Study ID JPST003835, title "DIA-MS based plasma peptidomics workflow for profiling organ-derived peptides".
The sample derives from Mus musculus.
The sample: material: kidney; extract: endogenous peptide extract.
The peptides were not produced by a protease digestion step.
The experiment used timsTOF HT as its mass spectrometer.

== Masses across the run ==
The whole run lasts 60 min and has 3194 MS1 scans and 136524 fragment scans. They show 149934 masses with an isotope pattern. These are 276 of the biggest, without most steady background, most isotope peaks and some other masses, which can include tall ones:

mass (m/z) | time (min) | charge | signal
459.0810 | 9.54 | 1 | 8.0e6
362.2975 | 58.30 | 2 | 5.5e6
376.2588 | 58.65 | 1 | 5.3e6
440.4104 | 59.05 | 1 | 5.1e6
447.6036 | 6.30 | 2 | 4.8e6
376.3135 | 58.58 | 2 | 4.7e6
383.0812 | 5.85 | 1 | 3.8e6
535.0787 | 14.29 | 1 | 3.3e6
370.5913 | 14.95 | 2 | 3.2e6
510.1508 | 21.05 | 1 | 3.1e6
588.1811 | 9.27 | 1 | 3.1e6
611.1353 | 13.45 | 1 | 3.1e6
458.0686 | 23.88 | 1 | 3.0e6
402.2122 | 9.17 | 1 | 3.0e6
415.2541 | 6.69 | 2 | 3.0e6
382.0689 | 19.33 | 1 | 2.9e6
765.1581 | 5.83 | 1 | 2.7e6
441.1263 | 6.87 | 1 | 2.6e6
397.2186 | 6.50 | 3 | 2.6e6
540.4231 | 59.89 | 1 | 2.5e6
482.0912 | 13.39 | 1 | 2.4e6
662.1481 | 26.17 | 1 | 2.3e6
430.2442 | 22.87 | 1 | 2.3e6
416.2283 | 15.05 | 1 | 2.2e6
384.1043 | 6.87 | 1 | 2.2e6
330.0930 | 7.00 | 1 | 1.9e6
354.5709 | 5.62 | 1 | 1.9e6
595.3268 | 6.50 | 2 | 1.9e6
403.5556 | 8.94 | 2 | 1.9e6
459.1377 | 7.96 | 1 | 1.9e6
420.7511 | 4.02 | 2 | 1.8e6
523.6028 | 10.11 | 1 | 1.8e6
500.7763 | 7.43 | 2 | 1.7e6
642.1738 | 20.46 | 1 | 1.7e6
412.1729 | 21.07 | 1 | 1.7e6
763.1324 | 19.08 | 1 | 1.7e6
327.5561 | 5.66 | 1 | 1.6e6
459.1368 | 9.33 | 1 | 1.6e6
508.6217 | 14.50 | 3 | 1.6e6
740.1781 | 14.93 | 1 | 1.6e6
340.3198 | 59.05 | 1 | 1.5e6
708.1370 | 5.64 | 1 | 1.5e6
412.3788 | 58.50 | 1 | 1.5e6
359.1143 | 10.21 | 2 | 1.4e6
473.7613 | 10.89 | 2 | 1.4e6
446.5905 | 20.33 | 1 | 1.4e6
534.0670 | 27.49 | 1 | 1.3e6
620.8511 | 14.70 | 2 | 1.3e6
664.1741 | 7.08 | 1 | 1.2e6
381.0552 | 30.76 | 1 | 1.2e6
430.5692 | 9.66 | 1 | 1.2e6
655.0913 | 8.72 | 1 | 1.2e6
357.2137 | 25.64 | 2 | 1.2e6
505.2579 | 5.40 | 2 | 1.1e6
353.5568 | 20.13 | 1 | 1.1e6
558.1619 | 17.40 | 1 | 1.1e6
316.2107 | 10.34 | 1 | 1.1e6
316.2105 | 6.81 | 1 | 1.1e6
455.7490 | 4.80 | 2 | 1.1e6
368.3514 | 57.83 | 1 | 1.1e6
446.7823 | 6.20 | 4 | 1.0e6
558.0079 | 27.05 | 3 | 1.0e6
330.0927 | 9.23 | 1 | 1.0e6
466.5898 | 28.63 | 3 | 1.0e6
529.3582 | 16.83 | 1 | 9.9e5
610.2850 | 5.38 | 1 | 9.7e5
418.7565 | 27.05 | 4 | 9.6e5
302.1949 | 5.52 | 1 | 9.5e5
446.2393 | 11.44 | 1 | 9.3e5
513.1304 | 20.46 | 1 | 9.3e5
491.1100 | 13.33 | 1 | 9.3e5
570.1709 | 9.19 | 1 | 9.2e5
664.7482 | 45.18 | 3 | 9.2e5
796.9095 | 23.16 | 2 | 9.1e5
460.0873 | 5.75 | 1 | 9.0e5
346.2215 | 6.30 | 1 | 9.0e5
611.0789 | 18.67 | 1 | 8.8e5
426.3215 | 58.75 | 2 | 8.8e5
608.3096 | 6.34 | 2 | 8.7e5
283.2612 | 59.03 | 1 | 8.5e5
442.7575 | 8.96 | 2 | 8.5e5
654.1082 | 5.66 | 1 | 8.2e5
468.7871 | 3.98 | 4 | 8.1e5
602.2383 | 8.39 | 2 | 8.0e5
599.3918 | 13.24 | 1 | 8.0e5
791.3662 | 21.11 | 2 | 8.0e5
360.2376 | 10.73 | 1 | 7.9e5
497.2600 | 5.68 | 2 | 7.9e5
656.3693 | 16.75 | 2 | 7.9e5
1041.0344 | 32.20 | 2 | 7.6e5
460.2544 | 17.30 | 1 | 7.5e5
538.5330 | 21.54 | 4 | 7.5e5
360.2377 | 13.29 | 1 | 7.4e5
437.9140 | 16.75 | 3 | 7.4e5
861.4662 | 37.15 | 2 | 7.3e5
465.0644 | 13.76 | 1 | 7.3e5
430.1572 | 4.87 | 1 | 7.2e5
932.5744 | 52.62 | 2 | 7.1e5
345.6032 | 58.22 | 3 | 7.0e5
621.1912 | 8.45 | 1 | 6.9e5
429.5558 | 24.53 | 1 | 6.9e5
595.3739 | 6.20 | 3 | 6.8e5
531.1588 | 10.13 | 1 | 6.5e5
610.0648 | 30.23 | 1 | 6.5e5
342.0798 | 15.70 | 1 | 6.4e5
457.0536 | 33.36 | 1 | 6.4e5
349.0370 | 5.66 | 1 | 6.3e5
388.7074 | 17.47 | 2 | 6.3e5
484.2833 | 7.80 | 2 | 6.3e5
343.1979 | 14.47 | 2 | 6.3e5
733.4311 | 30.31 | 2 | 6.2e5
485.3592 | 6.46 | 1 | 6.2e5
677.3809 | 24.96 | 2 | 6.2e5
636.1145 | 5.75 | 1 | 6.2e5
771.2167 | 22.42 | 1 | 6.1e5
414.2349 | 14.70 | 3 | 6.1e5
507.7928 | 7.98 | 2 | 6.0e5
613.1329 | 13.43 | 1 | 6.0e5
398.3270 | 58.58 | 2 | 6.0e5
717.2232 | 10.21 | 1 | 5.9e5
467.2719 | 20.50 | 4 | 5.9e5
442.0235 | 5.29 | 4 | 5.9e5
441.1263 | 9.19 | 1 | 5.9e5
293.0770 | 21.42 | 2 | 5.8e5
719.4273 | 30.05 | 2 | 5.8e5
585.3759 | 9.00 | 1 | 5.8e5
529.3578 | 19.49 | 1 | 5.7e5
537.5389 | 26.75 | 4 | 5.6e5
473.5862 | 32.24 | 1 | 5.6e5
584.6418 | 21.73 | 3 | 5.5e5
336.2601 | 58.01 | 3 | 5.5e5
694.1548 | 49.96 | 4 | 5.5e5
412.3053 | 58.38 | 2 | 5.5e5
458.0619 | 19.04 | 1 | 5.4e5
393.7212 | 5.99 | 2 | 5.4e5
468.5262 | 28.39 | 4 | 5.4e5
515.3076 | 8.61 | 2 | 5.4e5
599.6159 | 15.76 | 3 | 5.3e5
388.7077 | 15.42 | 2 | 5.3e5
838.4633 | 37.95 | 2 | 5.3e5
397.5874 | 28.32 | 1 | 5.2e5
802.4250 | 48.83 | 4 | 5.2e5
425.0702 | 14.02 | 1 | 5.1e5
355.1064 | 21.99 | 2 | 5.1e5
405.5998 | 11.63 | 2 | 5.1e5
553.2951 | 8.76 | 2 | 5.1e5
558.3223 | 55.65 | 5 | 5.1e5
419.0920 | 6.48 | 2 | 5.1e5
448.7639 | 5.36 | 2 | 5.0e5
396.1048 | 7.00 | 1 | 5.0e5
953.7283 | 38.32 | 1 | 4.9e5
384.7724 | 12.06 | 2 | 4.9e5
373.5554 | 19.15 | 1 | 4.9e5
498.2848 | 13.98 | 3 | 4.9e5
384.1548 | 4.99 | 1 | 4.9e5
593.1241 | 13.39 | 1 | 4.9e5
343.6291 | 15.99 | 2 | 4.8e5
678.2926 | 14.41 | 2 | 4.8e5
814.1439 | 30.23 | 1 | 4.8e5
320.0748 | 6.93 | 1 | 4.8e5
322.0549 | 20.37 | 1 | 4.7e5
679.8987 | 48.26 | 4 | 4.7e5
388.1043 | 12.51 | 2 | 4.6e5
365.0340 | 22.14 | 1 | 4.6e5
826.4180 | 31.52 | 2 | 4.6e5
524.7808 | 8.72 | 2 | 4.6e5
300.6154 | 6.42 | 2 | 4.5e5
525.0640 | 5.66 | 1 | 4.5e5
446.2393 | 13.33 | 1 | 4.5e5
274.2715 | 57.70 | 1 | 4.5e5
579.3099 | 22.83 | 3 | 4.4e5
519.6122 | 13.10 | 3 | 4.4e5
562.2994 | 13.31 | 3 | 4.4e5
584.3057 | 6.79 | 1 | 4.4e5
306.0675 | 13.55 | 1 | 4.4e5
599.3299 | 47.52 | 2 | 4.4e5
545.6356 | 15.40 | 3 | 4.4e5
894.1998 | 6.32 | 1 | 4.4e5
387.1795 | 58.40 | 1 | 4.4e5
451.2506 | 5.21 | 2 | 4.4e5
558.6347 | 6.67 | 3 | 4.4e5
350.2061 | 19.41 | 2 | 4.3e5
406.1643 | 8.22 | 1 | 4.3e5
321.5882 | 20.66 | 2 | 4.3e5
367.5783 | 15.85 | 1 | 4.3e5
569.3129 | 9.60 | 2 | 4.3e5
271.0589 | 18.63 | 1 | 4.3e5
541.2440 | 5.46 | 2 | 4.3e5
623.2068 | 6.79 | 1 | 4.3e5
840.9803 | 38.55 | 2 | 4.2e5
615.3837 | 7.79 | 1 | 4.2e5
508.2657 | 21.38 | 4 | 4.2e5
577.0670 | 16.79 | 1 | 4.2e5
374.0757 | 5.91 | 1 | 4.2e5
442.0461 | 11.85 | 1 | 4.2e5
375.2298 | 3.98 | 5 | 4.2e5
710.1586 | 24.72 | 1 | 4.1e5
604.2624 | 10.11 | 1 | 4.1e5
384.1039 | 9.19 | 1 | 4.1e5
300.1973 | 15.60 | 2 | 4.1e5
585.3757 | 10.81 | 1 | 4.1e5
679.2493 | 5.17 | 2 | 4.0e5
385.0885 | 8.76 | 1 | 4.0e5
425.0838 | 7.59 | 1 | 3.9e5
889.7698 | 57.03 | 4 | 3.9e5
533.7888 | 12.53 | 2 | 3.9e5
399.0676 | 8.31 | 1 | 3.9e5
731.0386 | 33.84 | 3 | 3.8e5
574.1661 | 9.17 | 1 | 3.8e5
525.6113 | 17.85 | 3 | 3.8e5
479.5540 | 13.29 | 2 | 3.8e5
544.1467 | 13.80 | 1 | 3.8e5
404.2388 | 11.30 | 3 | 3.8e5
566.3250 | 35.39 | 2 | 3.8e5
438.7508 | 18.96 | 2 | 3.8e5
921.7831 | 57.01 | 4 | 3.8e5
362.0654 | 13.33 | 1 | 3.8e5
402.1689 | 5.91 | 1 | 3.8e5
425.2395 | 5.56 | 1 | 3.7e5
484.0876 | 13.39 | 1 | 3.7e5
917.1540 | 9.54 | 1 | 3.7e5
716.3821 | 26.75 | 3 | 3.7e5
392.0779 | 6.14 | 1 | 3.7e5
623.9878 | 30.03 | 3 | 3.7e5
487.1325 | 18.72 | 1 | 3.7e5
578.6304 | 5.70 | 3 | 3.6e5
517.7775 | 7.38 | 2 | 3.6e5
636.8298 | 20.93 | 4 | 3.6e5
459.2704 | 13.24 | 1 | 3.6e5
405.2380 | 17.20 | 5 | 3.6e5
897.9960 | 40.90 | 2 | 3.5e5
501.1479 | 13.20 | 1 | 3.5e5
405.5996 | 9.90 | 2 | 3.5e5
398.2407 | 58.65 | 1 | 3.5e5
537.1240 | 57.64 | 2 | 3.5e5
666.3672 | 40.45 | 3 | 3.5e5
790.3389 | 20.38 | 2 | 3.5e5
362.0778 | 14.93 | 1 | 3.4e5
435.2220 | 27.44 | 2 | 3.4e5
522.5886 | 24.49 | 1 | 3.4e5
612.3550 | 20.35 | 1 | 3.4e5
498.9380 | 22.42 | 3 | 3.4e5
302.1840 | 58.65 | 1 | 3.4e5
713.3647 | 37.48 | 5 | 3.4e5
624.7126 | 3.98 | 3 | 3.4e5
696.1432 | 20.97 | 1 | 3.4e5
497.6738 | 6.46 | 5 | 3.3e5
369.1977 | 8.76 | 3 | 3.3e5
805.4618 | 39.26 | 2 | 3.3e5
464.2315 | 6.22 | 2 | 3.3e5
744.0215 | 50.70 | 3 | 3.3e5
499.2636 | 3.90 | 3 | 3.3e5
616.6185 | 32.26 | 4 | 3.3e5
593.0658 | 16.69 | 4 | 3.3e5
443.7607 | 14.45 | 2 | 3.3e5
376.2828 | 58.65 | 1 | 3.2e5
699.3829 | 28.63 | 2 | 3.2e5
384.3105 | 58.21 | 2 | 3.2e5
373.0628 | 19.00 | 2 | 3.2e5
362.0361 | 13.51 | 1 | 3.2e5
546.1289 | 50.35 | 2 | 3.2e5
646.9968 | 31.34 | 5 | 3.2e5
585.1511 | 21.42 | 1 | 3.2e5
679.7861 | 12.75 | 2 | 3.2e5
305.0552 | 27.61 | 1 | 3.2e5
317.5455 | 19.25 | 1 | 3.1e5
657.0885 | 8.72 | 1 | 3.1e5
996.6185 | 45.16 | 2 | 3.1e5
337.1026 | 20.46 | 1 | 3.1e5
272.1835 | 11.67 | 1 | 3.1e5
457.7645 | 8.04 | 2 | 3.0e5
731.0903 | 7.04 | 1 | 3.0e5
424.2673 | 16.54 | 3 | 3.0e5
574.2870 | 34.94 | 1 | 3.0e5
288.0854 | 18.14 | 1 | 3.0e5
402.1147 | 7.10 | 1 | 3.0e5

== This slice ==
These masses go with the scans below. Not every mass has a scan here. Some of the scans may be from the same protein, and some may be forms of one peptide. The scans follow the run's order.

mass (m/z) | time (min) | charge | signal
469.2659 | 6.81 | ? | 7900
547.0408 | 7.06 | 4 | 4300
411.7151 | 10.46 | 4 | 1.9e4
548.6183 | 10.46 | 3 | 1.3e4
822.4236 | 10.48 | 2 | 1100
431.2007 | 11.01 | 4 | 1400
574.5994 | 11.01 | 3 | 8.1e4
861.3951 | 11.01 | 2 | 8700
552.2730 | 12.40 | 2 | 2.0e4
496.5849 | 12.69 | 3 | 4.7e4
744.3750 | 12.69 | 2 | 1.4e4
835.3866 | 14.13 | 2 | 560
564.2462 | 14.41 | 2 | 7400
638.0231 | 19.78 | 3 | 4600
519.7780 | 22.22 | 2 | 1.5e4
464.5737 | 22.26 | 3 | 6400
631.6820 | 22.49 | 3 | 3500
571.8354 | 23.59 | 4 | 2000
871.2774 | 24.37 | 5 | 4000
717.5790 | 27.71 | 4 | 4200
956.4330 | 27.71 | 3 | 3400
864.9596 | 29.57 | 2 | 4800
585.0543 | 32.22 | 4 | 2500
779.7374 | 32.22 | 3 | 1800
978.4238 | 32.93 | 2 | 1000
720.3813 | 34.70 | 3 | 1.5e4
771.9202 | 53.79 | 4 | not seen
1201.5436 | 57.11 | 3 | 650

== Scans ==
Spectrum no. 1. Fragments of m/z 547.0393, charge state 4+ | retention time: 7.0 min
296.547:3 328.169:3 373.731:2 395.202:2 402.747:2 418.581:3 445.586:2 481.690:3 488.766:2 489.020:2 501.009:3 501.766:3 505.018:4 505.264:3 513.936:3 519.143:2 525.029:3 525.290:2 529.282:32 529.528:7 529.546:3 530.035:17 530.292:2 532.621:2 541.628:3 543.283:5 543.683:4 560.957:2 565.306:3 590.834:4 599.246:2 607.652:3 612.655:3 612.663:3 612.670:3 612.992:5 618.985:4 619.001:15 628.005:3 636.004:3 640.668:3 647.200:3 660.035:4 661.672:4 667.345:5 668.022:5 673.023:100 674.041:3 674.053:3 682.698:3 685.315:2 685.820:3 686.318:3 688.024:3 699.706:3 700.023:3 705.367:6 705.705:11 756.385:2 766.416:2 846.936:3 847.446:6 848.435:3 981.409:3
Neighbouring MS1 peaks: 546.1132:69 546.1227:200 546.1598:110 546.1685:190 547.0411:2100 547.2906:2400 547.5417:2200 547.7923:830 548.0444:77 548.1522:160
Best hit: APPARPVKGAYREHPYGRY
Confidence in the match: 90%
What each peak is: y3 at 395.202, y5++ at 328.169, y14++ at 846.936, y16+++ at 640.668, y17+++ at 673.023, y17++++ at 505.018, y18+++ at 705.367, y18++++ at 529.282, y17++++ isotope at 505.264, y18++++ isotope at 529.528, y18+++ isotope at 705.705

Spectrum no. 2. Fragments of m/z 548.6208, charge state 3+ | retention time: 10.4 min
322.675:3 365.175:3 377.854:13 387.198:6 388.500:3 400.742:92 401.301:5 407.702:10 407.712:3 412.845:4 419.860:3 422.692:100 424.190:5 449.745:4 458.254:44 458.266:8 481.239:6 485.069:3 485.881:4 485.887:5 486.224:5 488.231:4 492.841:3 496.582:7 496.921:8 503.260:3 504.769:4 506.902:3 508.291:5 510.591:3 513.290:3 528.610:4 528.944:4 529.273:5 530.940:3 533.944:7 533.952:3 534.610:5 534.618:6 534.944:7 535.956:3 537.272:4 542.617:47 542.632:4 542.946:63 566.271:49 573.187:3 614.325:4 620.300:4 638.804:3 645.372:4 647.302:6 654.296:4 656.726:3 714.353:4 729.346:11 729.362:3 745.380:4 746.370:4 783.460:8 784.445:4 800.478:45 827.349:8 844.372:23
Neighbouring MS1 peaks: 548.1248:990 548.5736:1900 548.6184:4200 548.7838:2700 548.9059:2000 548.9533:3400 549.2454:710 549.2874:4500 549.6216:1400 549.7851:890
Best hit: [+42.0106]-MQRRDDPASRLTR
Confidence in the match: 90%
What each peak is: y7 at 800.478, y7++ at 400.742, y8++ at 458.254, b4 at 614.325, b5 at 729.346, b5++ at 365.175, b6 at 844.372, b6++ at 422.692, y7-NH3 at 783.460, y8-NH3++ at 449.745, b6-NH3 at 827.349, p-H2O+++ at 542.617, p-NH3+++ at 542.946

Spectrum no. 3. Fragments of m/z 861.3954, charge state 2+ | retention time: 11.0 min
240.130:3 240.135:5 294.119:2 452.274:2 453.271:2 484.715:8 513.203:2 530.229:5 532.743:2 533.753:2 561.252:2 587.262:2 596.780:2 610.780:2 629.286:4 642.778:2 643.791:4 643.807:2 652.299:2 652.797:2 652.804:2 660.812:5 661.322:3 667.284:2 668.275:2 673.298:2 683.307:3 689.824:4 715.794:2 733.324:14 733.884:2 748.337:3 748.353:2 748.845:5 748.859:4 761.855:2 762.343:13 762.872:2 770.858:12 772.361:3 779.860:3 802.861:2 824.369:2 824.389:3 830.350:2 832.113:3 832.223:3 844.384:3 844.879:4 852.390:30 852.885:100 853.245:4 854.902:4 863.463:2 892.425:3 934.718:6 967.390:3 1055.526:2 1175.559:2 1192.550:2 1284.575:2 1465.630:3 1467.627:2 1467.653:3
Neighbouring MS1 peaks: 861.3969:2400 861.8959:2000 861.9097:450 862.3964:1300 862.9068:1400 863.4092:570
Best hit: QKPWSQHYHQGYY
Confidence in the match: 99%
What each peak is: y4 at 530.229, y5 at 667.284, y6 at 830.350, y7 at 967.390, y11 at 1465.630, y11++ at 733.324, b7 at 892.425, b8 at 1055.526, b9 at 1192.550, b9++ at 596.780, b10++ at 660.812, b12++ at 770.858, y4-NH3 at 513.203, b2-NH3 at 240.135, b9-NH3 at 1175.559, b10-NH3++ at 652.299, b12-H2O++ at 761.855, b12-NH3++ at 762.343, p-H2O++ at 852.390, p-NH3++ at 852.885, b10-NH3++ isotope at 652.797, b10-NH3++ isotope at 652.804

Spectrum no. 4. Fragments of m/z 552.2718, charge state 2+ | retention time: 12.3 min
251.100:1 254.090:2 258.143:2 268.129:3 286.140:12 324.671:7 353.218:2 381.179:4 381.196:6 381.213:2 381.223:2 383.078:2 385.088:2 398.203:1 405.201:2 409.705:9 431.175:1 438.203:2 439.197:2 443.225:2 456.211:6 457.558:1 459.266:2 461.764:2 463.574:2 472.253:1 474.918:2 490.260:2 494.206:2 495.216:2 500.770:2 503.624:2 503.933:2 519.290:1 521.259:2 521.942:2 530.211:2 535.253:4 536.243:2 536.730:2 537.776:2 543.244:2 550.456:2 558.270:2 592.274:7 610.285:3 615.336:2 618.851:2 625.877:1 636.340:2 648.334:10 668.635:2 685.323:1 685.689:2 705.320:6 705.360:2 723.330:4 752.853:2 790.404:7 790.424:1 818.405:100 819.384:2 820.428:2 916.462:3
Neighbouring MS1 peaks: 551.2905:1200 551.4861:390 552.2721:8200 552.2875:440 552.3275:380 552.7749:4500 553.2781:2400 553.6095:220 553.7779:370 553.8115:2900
Best hit: no peptide assigned

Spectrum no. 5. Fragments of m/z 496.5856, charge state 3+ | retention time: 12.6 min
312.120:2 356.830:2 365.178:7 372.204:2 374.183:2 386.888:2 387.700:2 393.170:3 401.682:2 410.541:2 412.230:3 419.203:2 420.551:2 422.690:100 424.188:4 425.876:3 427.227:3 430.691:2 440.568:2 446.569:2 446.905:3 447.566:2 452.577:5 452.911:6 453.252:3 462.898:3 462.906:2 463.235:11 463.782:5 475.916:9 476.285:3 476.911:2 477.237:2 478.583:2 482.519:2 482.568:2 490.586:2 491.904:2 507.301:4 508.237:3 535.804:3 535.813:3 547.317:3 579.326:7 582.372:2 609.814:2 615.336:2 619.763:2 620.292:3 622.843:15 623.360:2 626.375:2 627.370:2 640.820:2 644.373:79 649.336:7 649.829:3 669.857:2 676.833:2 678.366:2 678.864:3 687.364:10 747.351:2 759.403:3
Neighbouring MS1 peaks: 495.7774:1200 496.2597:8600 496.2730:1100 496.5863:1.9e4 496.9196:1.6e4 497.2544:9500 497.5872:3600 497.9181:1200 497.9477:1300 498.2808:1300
Relative to scan 2, the neutral mass is about 156.11 Da lighter. Recurring here: scan 2's b5++ and b6++. Shifted by that mass: that scan's y7 to 644.373 (y6 here).
Best hit: [+42.0106]-MQRRDDPASRLT
Confidence in the match: 90%
What each peak is: y4 at 476.285, y5 at 547.317, y6 at 644.373, y7 at 759.403, b5++ at 365.178, b6++ at 422.690, y11-NH3++ at 649.336, p-H2O+++ at 490.586, internal PASR at 412.230

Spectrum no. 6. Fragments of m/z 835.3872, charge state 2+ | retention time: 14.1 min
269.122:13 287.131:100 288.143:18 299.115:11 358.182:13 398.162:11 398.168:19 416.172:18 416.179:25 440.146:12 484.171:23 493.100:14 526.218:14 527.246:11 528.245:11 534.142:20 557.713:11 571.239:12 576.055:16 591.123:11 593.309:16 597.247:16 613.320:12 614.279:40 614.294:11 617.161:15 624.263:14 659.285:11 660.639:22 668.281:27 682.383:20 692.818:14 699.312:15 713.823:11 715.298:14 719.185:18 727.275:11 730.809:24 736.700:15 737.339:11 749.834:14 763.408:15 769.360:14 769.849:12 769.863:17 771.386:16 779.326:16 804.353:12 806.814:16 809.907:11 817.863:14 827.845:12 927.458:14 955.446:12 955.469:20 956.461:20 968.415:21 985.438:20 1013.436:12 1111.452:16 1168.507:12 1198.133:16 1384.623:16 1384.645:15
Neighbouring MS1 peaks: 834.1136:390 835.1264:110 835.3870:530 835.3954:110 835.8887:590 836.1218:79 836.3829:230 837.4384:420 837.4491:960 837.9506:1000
Best hit: AALDNEAGGRPAMEPGN
Confidence in the match: 90%
What each peak is: y3 at 287.131, y4 at 416.179, y7 at 715.298, y10 at 985.438, b6 at 614.279, b10 at 955.469, b16++ at 769.360, y4-H2O at 398.168, y10-NH3 at 968.415, y12-NH3 at 1168.507, b6-NH3 at 597.247, b7-NH3 at 668.281, b16++ isotope at 769.863

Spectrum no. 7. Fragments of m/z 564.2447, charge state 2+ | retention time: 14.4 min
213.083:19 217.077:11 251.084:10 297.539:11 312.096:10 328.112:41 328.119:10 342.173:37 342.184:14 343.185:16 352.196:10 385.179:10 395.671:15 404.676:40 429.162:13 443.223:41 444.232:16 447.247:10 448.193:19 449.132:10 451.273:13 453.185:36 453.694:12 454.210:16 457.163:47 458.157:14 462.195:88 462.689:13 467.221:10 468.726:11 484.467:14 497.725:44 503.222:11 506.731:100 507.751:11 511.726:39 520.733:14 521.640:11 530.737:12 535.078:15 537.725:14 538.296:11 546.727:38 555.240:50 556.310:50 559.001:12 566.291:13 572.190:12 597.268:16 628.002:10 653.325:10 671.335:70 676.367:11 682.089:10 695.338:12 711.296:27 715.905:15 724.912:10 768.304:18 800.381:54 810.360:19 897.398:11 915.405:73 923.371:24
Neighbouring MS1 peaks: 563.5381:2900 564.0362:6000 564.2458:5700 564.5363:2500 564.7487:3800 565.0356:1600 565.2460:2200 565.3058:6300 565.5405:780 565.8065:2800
Best hit: DPDEDLTHVS
Confidence in the match: 99%
What each peak is: y3 at 342.173, y4 at 443.223, y5 at 556.310, y6 at 671.335, y7 at 800.381, y8 at 915.405, y9++ at 506.731, b2 at 213.083, b3 at 328.112, b4 at 457.163, b5 at 572.190, b8 at 923.371, b8++ at 462.195, b9++ at 511.726, y5-H2O at 538.296, y6-H2O at 653.325, y8-H2O at 897.398, y9-H2O++ at 497.725, b7-H2O at 768.304, b8-H2O++ at 453.185, a4 at 429.162, p-H2O++ at 555.240, internal LTH at 352.196, internal DLTH at 467.221

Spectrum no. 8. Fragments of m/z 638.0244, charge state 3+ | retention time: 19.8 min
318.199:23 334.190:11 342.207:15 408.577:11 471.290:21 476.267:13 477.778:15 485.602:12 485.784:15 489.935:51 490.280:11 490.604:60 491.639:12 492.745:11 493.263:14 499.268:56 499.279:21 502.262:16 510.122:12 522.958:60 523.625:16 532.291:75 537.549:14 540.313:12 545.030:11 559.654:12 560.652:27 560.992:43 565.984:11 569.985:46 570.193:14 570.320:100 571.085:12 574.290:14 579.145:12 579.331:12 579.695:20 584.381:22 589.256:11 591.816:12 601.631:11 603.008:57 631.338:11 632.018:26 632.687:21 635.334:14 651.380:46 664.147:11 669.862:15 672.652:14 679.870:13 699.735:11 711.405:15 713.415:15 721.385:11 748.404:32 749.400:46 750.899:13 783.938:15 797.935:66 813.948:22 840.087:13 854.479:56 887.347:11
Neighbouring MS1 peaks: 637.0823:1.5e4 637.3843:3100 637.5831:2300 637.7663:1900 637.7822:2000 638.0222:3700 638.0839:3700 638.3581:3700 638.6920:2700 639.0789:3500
Best hit: ASKAIIEKEYQPHVIVS
Confidence in the match: 99%
What each peak is: y3 at 318.199, y6 at 651.380, y12++ at 721.385, b5 at 471.290, b6 at 584.381, b7 at 713.415, b9++ at 485.784, b11++ at 631.338, b12++ at 679.870, b13++ at 748.404, b14++ at 797.935, b15++ at 854.479, y10-NH3++ at 591.816, p-H2O+++ at 632.018, internal PHV at 334.190

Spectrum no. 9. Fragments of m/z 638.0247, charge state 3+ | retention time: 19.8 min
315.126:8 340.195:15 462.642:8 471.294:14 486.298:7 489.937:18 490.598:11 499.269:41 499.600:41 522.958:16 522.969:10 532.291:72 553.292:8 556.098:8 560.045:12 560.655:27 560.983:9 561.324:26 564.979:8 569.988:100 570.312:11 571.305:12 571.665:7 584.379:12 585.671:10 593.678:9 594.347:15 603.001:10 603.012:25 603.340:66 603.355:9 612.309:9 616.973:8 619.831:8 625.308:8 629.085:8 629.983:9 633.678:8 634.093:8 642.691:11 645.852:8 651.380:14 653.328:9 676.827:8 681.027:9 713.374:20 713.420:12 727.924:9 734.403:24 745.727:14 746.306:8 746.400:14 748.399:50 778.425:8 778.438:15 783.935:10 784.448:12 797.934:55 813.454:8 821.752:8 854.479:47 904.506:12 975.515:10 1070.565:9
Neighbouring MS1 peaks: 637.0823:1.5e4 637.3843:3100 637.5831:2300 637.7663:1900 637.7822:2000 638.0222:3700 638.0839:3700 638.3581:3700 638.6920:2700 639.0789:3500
Same precursor as scan 8 and at about the same time. Shared peaks include that scan's b5, b6, b7, b13++, b14++, b15++ and y6.
Best hit: ASKAIIEKEYQPHVIVS
Confidence in the match: 99%
What each peak is: y6 at 651.380, y14++ at 813.454, b5 at 471.294, b6 at 584.379, b7 at 713.420, b13++ at 748.399, b14++ at 797.934, b15++ at 854.479, b4-H2O at 340.195

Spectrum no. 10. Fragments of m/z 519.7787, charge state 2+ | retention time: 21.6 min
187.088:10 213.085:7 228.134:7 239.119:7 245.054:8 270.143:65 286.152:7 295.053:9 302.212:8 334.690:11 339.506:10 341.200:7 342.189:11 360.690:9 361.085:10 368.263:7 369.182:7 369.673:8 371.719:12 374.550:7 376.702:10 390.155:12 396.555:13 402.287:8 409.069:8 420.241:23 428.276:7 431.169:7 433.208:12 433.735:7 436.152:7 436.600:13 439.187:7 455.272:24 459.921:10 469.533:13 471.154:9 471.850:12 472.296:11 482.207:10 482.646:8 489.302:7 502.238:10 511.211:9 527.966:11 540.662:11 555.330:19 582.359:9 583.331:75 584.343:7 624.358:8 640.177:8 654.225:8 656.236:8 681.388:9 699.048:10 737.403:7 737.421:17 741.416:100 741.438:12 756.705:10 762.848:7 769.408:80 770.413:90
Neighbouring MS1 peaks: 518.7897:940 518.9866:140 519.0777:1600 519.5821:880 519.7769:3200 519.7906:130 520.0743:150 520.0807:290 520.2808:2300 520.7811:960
Best hit: GRQLQWPPG
Confidence in the match: 85%
What each peak is: y3 at 270.143, b3 at 342.189, b4 at 455.272, b5 at 583.331, b6 at 769.408, b7++ at 433.735, a6 at 741.416

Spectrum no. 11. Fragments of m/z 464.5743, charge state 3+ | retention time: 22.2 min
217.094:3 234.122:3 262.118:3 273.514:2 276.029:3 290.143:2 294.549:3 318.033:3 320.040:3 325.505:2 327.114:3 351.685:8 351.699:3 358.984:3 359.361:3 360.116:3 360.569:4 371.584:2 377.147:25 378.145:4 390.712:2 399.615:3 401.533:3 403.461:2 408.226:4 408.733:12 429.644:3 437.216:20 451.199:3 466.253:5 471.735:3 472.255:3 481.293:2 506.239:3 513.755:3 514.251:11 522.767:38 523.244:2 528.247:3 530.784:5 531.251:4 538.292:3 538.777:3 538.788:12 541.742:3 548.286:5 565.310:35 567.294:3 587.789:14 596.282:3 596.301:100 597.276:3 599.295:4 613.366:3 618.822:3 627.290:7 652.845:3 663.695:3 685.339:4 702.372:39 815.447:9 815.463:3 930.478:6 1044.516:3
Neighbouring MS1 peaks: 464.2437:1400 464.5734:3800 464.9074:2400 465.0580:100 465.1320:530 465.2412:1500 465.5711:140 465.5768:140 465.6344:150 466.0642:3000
Best hit: SLFNDIHKFRD
Confidence in the match: 99%
What each peak is: y2 at 290.143, y3 at 437.216, y4 at 565.310, y5 at 702.372, y5++ at 351.685, y6 at 815.447, y6++ at 408.226, y7 at 930.478, y8 at 1044.516, y8++ at 522.767, y9++ at 596.301, y10++ at 652.845, y4-NH3 at 548.286, y5-NH3 at 685.339, y8-H2O++ at 513.755, y8-NH3++ at 514.251, y9-NH3++ at 587.789, internal FN-CO at 234.122, internal FN at 262.118, internal FND at 377.147

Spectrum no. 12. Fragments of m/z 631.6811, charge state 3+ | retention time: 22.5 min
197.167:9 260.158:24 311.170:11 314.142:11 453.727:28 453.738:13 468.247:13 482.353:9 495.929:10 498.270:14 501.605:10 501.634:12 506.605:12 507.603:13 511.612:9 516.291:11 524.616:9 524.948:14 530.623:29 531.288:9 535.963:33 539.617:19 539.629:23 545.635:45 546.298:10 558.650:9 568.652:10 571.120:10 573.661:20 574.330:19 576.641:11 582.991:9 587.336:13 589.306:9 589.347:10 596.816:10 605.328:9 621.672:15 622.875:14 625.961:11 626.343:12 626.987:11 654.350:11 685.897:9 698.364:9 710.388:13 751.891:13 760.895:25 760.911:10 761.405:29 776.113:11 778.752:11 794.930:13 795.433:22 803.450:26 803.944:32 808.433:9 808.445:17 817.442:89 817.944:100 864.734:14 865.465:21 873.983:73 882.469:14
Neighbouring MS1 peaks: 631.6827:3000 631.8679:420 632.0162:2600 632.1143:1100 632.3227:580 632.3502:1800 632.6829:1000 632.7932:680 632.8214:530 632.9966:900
Best hit: GFKKQMADTGKLNTLLQ
Confidence in the match: 99%
What each peak is: y2 at 260.158, y11++ at 587.336, b5 at 589.347, b8++ at 453.727, b11++ at 596.816, b13++ at 710.388, b14++ at 760.895, b15++ at 817.442, b16++ at 873.983, b14-H2O++ at 751.891, b15-H2O++ at 808.433, b16-NH3++ at 865.465, b15++ isotope at 817.944

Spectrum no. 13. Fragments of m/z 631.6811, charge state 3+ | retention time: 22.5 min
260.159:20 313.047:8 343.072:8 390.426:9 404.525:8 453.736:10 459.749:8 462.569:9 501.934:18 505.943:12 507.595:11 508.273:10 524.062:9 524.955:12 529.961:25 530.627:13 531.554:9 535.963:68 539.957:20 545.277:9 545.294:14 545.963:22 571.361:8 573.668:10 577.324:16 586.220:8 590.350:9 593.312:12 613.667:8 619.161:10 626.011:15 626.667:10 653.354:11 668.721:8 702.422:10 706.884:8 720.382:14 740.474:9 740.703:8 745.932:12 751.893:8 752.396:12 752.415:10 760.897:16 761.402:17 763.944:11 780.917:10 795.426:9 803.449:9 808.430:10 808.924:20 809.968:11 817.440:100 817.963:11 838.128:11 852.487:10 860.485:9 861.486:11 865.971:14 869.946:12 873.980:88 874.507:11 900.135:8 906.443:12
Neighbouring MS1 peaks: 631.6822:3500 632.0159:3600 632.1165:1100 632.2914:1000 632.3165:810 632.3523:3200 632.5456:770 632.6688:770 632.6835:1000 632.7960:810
The same precursor as scan 12 and at about the same time. Shared peaks include that scan's b8++, b14++, b15++, b16++ and y2.
Best hit: GFKKQMADTGKLNTLLQ
Confidence in the match: 90%
What each peak is: y2 at 260.159, y14++ at 780.917, b6 at 720.382, b8 at 906.443, b8++ at 453.736, b12++ at 653.354, b14++ at 760.897, b15++ at 817.440, b16++ at 873.980, b14-H2O++ at 751.893, b14-NH3++ at 752.396, b15-H2O++ at 808.430, b15-NH3++ at 808.924, p-NH3+++ at 626.011, b14++ isotope at 761.402

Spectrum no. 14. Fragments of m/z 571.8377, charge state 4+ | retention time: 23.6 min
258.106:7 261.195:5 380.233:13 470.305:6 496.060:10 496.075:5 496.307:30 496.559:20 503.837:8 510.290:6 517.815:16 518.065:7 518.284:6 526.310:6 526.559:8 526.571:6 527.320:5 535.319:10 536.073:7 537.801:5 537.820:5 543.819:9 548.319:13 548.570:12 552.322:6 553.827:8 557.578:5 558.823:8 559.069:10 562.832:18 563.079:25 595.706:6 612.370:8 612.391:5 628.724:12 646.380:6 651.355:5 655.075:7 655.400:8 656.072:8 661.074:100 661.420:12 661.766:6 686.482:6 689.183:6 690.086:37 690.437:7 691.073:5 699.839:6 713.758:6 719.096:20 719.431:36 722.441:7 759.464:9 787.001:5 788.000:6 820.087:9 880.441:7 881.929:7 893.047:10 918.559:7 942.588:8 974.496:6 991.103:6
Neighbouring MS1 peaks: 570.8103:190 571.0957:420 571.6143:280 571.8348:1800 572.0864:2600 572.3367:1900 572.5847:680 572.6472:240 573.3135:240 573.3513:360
Best hit: [+42.0106]-SSSPVNVKKLKVSELKEELK
Confidence in the match: 99%
What each peak is: y4 at 518.284, y5 at 646.380, y6 at 759.464, y6++ at 380.233, y9++ at 537.801, y12++ at 722.441, y15++ at 893.047, y15+++ at 595.706, y16++ at 942.588, y16+++ at 628.724, y17++ at 991.103, y17+++ at 661.074, y17++++ at 496.060, y18+++ at 690.086, y18++++ at 517.815, y19+++ at 719.096, b12++ at 655.400, y18++++ isotope at 518.065, y19+++ isotope at 719.431

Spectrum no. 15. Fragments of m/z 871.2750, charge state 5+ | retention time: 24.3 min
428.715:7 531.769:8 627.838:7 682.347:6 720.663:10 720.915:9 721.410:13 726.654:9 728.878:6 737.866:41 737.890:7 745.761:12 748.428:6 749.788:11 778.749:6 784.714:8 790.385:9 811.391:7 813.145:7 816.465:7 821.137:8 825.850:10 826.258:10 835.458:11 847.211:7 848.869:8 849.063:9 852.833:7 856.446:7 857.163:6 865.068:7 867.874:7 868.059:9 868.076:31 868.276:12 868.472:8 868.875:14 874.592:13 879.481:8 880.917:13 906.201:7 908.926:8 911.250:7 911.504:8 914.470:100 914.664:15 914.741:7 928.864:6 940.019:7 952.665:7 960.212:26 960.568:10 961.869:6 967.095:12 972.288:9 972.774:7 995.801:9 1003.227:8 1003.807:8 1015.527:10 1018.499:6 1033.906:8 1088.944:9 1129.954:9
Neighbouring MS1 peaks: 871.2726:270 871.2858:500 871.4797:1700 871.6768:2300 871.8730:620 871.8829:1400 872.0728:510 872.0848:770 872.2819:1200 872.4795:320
Best hit: not identified

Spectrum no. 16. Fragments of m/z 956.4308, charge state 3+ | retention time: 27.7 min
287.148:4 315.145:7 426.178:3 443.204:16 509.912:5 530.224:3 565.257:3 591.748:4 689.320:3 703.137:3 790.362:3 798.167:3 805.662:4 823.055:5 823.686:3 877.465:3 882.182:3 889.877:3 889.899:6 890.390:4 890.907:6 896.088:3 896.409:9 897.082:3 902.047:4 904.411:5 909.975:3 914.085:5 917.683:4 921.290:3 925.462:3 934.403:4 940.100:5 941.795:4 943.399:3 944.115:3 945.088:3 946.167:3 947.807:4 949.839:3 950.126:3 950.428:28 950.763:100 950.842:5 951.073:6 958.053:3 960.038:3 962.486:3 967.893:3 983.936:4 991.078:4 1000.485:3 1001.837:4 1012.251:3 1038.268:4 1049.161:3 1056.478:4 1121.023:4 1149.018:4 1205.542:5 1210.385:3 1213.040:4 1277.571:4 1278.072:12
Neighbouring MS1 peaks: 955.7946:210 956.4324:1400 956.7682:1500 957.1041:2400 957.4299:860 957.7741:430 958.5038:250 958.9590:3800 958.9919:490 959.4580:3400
Best hit: QWQQGQFWGQKPWSQHYHQGYY
Confidence in the match: 90%
What each peak is: y4 at 530.224, y9++ at 591.748, y14++ at 889.899, y16++ at 1056.478, y18++ at 1149.018, y19++ at 1213.040, b2 at 315.145, b3 at 443.204, b3-NH3 at 426.178, a2 at 287.148, p-H2O+++ at 950.428, p-NH3+++ at 950.763

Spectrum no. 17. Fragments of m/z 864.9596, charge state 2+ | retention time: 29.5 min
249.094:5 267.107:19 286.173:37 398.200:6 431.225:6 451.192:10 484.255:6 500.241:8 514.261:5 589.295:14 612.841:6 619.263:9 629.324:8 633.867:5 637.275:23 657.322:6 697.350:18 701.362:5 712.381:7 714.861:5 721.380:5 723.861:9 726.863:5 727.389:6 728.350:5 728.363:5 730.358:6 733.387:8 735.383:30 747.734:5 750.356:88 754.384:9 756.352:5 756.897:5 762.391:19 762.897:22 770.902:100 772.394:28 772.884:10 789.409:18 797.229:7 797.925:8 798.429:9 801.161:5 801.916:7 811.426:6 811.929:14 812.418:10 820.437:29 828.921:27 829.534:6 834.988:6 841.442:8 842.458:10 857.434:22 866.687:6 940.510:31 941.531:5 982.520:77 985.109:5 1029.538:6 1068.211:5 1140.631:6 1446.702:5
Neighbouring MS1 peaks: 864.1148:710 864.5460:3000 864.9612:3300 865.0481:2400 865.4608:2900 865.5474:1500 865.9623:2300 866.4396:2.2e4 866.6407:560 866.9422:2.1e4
Best hit: KSSQPEALVSLTNNAVA
Confidence in the match: 99%
What each peak is: y6 at 589.295, y8 at 789.409, b4 at 431.225, b6 at 657.322, b7 at 728.363, b8 at 841.442, b9 at 940.510, b11 at 1140.631, b14++ at 735.383, b15++ at 770.902, b16++ at 820.437, b15-NH3++ at 762.391, b16-H2O++ at 811.426, b16-NH3++ at 811.929, a6 at 629.324, b15-NH3++ isotope at 762.897

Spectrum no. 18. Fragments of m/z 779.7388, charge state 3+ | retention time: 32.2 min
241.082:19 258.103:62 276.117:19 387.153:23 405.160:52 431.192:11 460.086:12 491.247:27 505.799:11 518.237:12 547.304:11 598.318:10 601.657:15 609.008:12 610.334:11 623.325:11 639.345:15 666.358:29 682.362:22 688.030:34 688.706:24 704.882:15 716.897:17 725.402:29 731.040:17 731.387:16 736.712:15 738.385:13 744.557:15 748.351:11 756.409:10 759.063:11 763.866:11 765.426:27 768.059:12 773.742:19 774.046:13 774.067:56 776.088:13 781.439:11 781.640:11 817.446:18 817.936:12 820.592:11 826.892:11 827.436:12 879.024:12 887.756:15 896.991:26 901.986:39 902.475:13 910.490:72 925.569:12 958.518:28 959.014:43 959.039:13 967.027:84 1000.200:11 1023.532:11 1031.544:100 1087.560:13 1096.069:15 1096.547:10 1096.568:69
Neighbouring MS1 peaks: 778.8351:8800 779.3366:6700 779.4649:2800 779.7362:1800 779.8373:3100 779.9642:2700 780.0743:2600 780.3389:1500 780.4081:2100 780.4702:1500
Best hit: QFHVRLKTPGVDAPSWLEEQ
Confidence in the match: 90%
What each peak is: y2 at 276.117, y3 at 405.160, y4 at 518.237, y18+++ at 688.030, b6 at 781.439, b8++ at 505.799, b13++ at 725.402, b15++ at 817.446, b16++ at 910.490, b17++ at 967.027, b18++ at 1031.544, b19++ at 1096.069, y3-H2O at 387.153, y19-NH3++ at 1096.568, b13-NH3++ at 716.897, b14-NH3++ at 765.426, b16-NH3++ at 901.986, b17-NH3++ at 958.518, b19-NH3++ at 1087.560, p-H2O+++ at 773.742, p-NH3+++ at 774.067, b17-NH3++ isotope at 959.014

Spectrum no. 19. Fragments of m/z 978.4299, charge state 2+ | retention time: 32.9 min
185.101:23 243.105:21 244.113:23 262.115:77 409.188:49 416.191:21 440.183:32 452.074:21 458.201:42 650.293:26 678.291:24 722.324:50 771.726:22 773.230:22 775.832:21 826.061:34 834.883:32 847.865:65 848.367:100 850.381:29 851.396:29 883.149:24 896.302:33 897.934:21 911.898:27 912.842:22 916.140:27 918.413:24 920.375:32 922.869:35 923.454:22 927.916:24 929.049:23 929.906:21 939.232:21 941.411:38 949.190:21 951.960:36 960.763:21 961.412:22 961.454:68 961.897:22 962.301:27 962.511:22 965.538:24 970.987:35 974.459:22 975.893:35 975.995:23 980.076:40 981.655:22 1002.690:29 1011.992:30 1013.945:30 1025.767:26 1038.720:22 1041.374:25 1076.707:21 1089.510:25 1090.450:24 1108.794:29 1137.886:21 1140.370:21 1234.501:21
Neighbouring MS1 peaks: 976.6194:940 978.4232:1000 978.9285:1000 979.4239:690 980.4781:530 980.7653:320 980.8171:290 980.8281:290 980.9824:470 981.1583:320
Best hit: NQSQGYNQWQQGQFWG
Confidence in the match: 99%
What each peak is: y2 at 262.115, y3 at 409.188, y6 at 722.324, y7 at 850.381, b2 at 243.105, b4 at 458.201, b6 at 678.291, b8 at 920.375, b10 at 1234.501, b4-H2O at 440.183

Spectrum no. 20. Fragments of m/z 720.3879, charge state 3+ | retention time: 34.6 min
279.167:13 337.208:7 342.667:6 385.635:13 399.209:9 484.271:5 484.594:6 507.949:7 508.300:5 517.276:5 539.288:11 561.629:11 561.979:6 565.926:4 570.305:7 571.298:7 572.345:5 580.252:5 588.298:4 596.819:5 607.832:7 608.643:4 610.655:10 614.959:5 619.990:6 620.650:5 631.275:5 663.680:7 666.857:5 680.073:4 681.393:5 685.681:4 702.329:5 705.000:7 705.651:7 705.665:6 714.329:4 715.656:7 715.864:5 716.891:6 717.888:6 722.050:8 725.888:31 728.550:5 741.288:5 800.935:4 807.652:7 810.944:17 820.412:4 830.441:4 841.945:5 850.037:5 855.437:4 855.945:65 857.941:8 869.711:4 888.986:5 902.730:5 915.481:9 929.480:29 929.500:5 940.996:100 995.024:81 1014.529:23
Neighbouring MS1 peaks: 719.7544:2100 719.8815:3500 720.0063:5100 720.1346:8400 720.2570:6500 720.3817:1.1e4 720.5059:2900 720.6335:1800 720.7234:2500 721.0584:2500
Best hit: AVPDSERVIPPRTTTPYFL
Confidence in the match: 90%
What each peak is: y2 at 279.167, y4 at 539.288, y10++ at 596.819, y15++ at 888.986, y17++ at 995.024, b9++ at 484.271, b15++ at 810.944, b17++ at 940.996, b18++ at 1014.529, y10-NH3++ at 588.298

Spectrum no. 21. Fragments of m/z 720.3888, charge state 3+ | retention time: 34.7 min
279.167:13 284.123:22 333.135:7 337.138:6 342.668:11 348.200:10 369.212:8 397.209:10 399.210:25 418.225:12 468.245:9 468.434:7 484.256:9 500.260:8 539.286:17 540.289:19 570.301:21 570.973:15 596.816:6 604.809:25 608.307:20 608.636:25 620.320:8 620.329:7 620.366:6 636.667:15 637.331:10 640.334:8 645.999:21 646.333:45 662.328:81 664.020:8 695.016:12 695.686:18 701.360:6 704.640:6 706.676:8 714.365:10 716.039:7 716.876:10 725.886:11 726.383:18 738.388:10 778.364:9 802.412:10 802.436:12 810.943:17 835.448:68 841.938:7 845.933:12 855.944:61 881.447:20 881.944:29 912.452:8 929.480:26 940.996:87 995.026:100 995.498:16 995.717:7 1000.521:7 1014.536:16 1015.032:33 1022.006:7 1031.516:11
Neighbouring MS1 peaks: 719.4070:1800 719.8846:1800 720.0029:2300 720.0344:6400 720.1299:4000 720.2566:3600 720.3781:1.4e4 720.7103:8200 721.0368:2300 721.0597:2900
Same precursor as scan 20 and at about the same time. Recurring here: scan 20's b15++, b17++, b18++, y2, y4, y10++ and y17++.
Best hit: AVPDSERVIPPRTTTPYFL
Confidence in the match: 90%
What each peak is: y2 at 279.167, y4 at 539.286, y5 at 640.334, y10++ at 596.816, y17++ at 995.026, b9++ at 484.256, b15++ at 810.943, b17++ at 940.996, b18++ at 1014.536, b15-NH3++ at 802.436, b18++ isotope at 1015.032
Probable second peptide in the scan: PADLASEGPKLEDPPAPHLFG, 3+, precursor 720.03. Ions: b3 at 284.123, b4 at 397.209, b5 at 468.245, y5 at 570.301, y7 at 738.388, y8 at 835.448

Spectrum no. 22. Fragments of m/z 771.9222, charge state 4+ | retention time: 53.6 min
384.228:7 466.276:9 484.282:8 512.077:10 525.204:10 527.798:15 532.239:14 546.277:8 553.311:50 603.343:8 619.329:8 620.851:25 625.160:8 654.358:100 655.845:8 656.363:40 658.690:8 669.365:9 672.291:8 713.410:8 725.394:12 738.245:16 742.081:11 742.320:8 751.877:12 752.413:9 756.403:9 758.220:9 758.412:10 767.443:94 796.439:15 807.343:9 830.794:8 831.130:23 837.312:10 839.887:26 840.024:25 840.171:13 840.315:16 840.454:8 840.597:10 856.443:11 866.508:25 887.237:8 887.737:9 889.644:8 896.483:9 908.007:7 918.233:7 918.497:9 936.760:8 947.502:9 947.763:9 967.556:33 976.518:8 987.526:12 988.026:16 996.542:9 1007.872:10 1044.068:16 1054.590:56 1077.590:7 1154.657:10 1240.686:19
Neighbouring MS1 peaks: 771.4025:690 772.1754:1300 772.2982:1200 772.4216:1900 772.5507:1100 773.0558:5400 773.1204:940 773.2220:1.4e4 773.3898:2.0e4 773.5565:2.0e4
Best hit: no confident match

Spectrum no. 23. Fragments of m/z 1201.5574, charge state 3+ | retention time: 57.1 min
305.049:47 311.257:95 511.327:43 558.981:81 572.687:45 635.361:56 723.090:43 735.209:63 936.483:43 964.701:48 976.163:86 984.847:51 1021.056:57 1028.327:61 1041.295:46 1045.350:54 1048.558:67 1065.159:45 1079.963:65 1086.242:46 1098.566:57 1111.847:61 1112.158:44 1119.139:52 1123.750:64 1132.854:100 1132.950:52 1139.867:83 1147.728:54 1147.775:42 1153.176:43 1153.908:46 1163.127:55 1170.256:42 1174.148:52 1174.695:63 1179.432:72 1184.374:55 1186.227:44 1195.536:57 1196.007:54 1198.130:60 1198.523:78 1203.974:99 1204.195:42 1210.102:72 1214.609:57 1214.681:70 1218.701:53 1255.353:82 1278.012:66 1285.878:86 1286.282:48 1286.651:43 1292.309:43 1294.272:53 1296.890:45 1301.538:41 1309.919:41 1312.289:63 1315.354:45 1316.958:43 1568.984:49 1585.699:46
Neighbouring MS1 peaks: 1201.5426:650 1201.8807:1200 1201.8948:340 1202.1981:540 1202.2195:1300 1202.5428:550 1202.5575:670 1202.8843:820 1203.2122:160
Best hit: no peptide assigned

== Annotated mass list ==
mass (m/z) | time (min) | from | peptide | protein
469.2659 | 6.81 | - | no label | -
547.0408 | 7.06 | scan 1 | APPARPVKGAYREHPYGRY | Khdrbs1
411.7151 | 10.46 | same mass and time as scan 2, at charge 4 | [+42.0106]-MQRRDDPASRLTR | Khdrbs1
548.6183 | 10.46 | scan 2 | [+42.0106]-MQRRDDPASRLTR | Khdrbs1
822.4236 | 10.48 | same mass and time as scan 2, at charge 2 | [+42.0106]-MQRRDDPASRLTR | Khdrbs1
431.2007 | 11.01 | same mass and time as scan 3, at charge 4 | QKPWSQHYHQGYY | Hnrnpu
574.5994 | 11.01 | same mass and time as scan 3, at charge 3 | QKPWSQHYHQGYY | Hnrnpu
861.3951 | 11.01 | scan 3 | QKPWSQHYHQGYY | Hnrnpu
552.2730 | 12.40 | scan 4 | no label | -
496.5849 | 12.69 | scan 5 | [+42.0106]-MQRRDDPASRLT | Khdrbs1
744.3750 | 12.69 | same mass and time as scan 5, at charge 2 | [+42.0106]-MQRRDDPASRLT | Khdrbs1
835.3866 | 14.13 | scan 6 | AALDNEAGGRPAMEPGN | Hnrnpu
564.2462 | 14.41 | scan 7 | DPDEDLTHVS | TCAIM
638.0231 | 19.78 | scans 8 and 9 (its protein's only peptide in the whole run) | ASKAIIEKEYQPHVIVS | Add1 (rests on one peptide)
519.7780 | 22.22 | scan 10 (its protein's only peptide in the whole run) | GRQLQWPPG | Hint2 (rests on one peptide)
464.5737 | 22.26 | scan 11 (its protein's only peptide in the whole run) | SLFNDIHKFRD | Ccn1 (rests on one peptide)
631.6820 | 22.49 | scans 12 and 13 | GFKKQMADTGKLNTLLQ | Hnrnpu
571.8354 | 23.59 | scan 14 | [+42.0106]-SSSPVNVKKLKVSELKEELK | Hnrnpu
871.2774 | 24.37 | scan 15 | no label | -
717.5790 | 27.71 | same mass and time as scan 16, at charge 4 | QWQQGQFWGQKPWSQHYHQGYY | Hnrnpu
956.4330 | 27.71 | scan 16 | QWQQGQFWGQKPWSQHYHQGYY | Hnrnpu
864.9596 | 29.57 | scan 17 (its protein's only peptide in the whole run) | KSSQPEALVSLTNNAVA | Acadsb (rests on one peptide)
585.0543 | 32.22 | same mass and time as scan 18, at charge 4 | QFHVRLKTPGVDAPSWLEEQ | Arfip1
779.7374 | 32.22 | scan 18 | QFHVRLKTPGVDAPSWLEEQ | Arfip1
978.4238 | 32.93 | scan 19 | NQSQGYNQWQQGQFWG | Hnrnpu
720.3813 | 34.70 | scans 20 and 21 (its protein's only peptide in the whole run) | AVPDSERVIPPRTTTPYFL | Ppp6c (rests on one peptide)
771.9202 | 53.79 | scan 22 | no label | -
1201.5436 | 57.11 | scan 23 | no label | -

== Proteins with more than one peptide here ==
- Scans 1, 2 and 5: 3 peptides of KH domain-containing, RNA-binding, signal transduction-associated protein 1 (Khdrbs1, Q60749). These scans cover residues 1-13 and 425-443 of its 443 residues.
- Scans 3, 6, 12, 13, 14, 16 and 19: 6 peptides of Heterogeneous nuclear ribonucleoprotein U (Hnrnpu, Q8VEK3). These scans cover residues 2-21, 40-56, 517-533 and 772-800 of its 800 residues.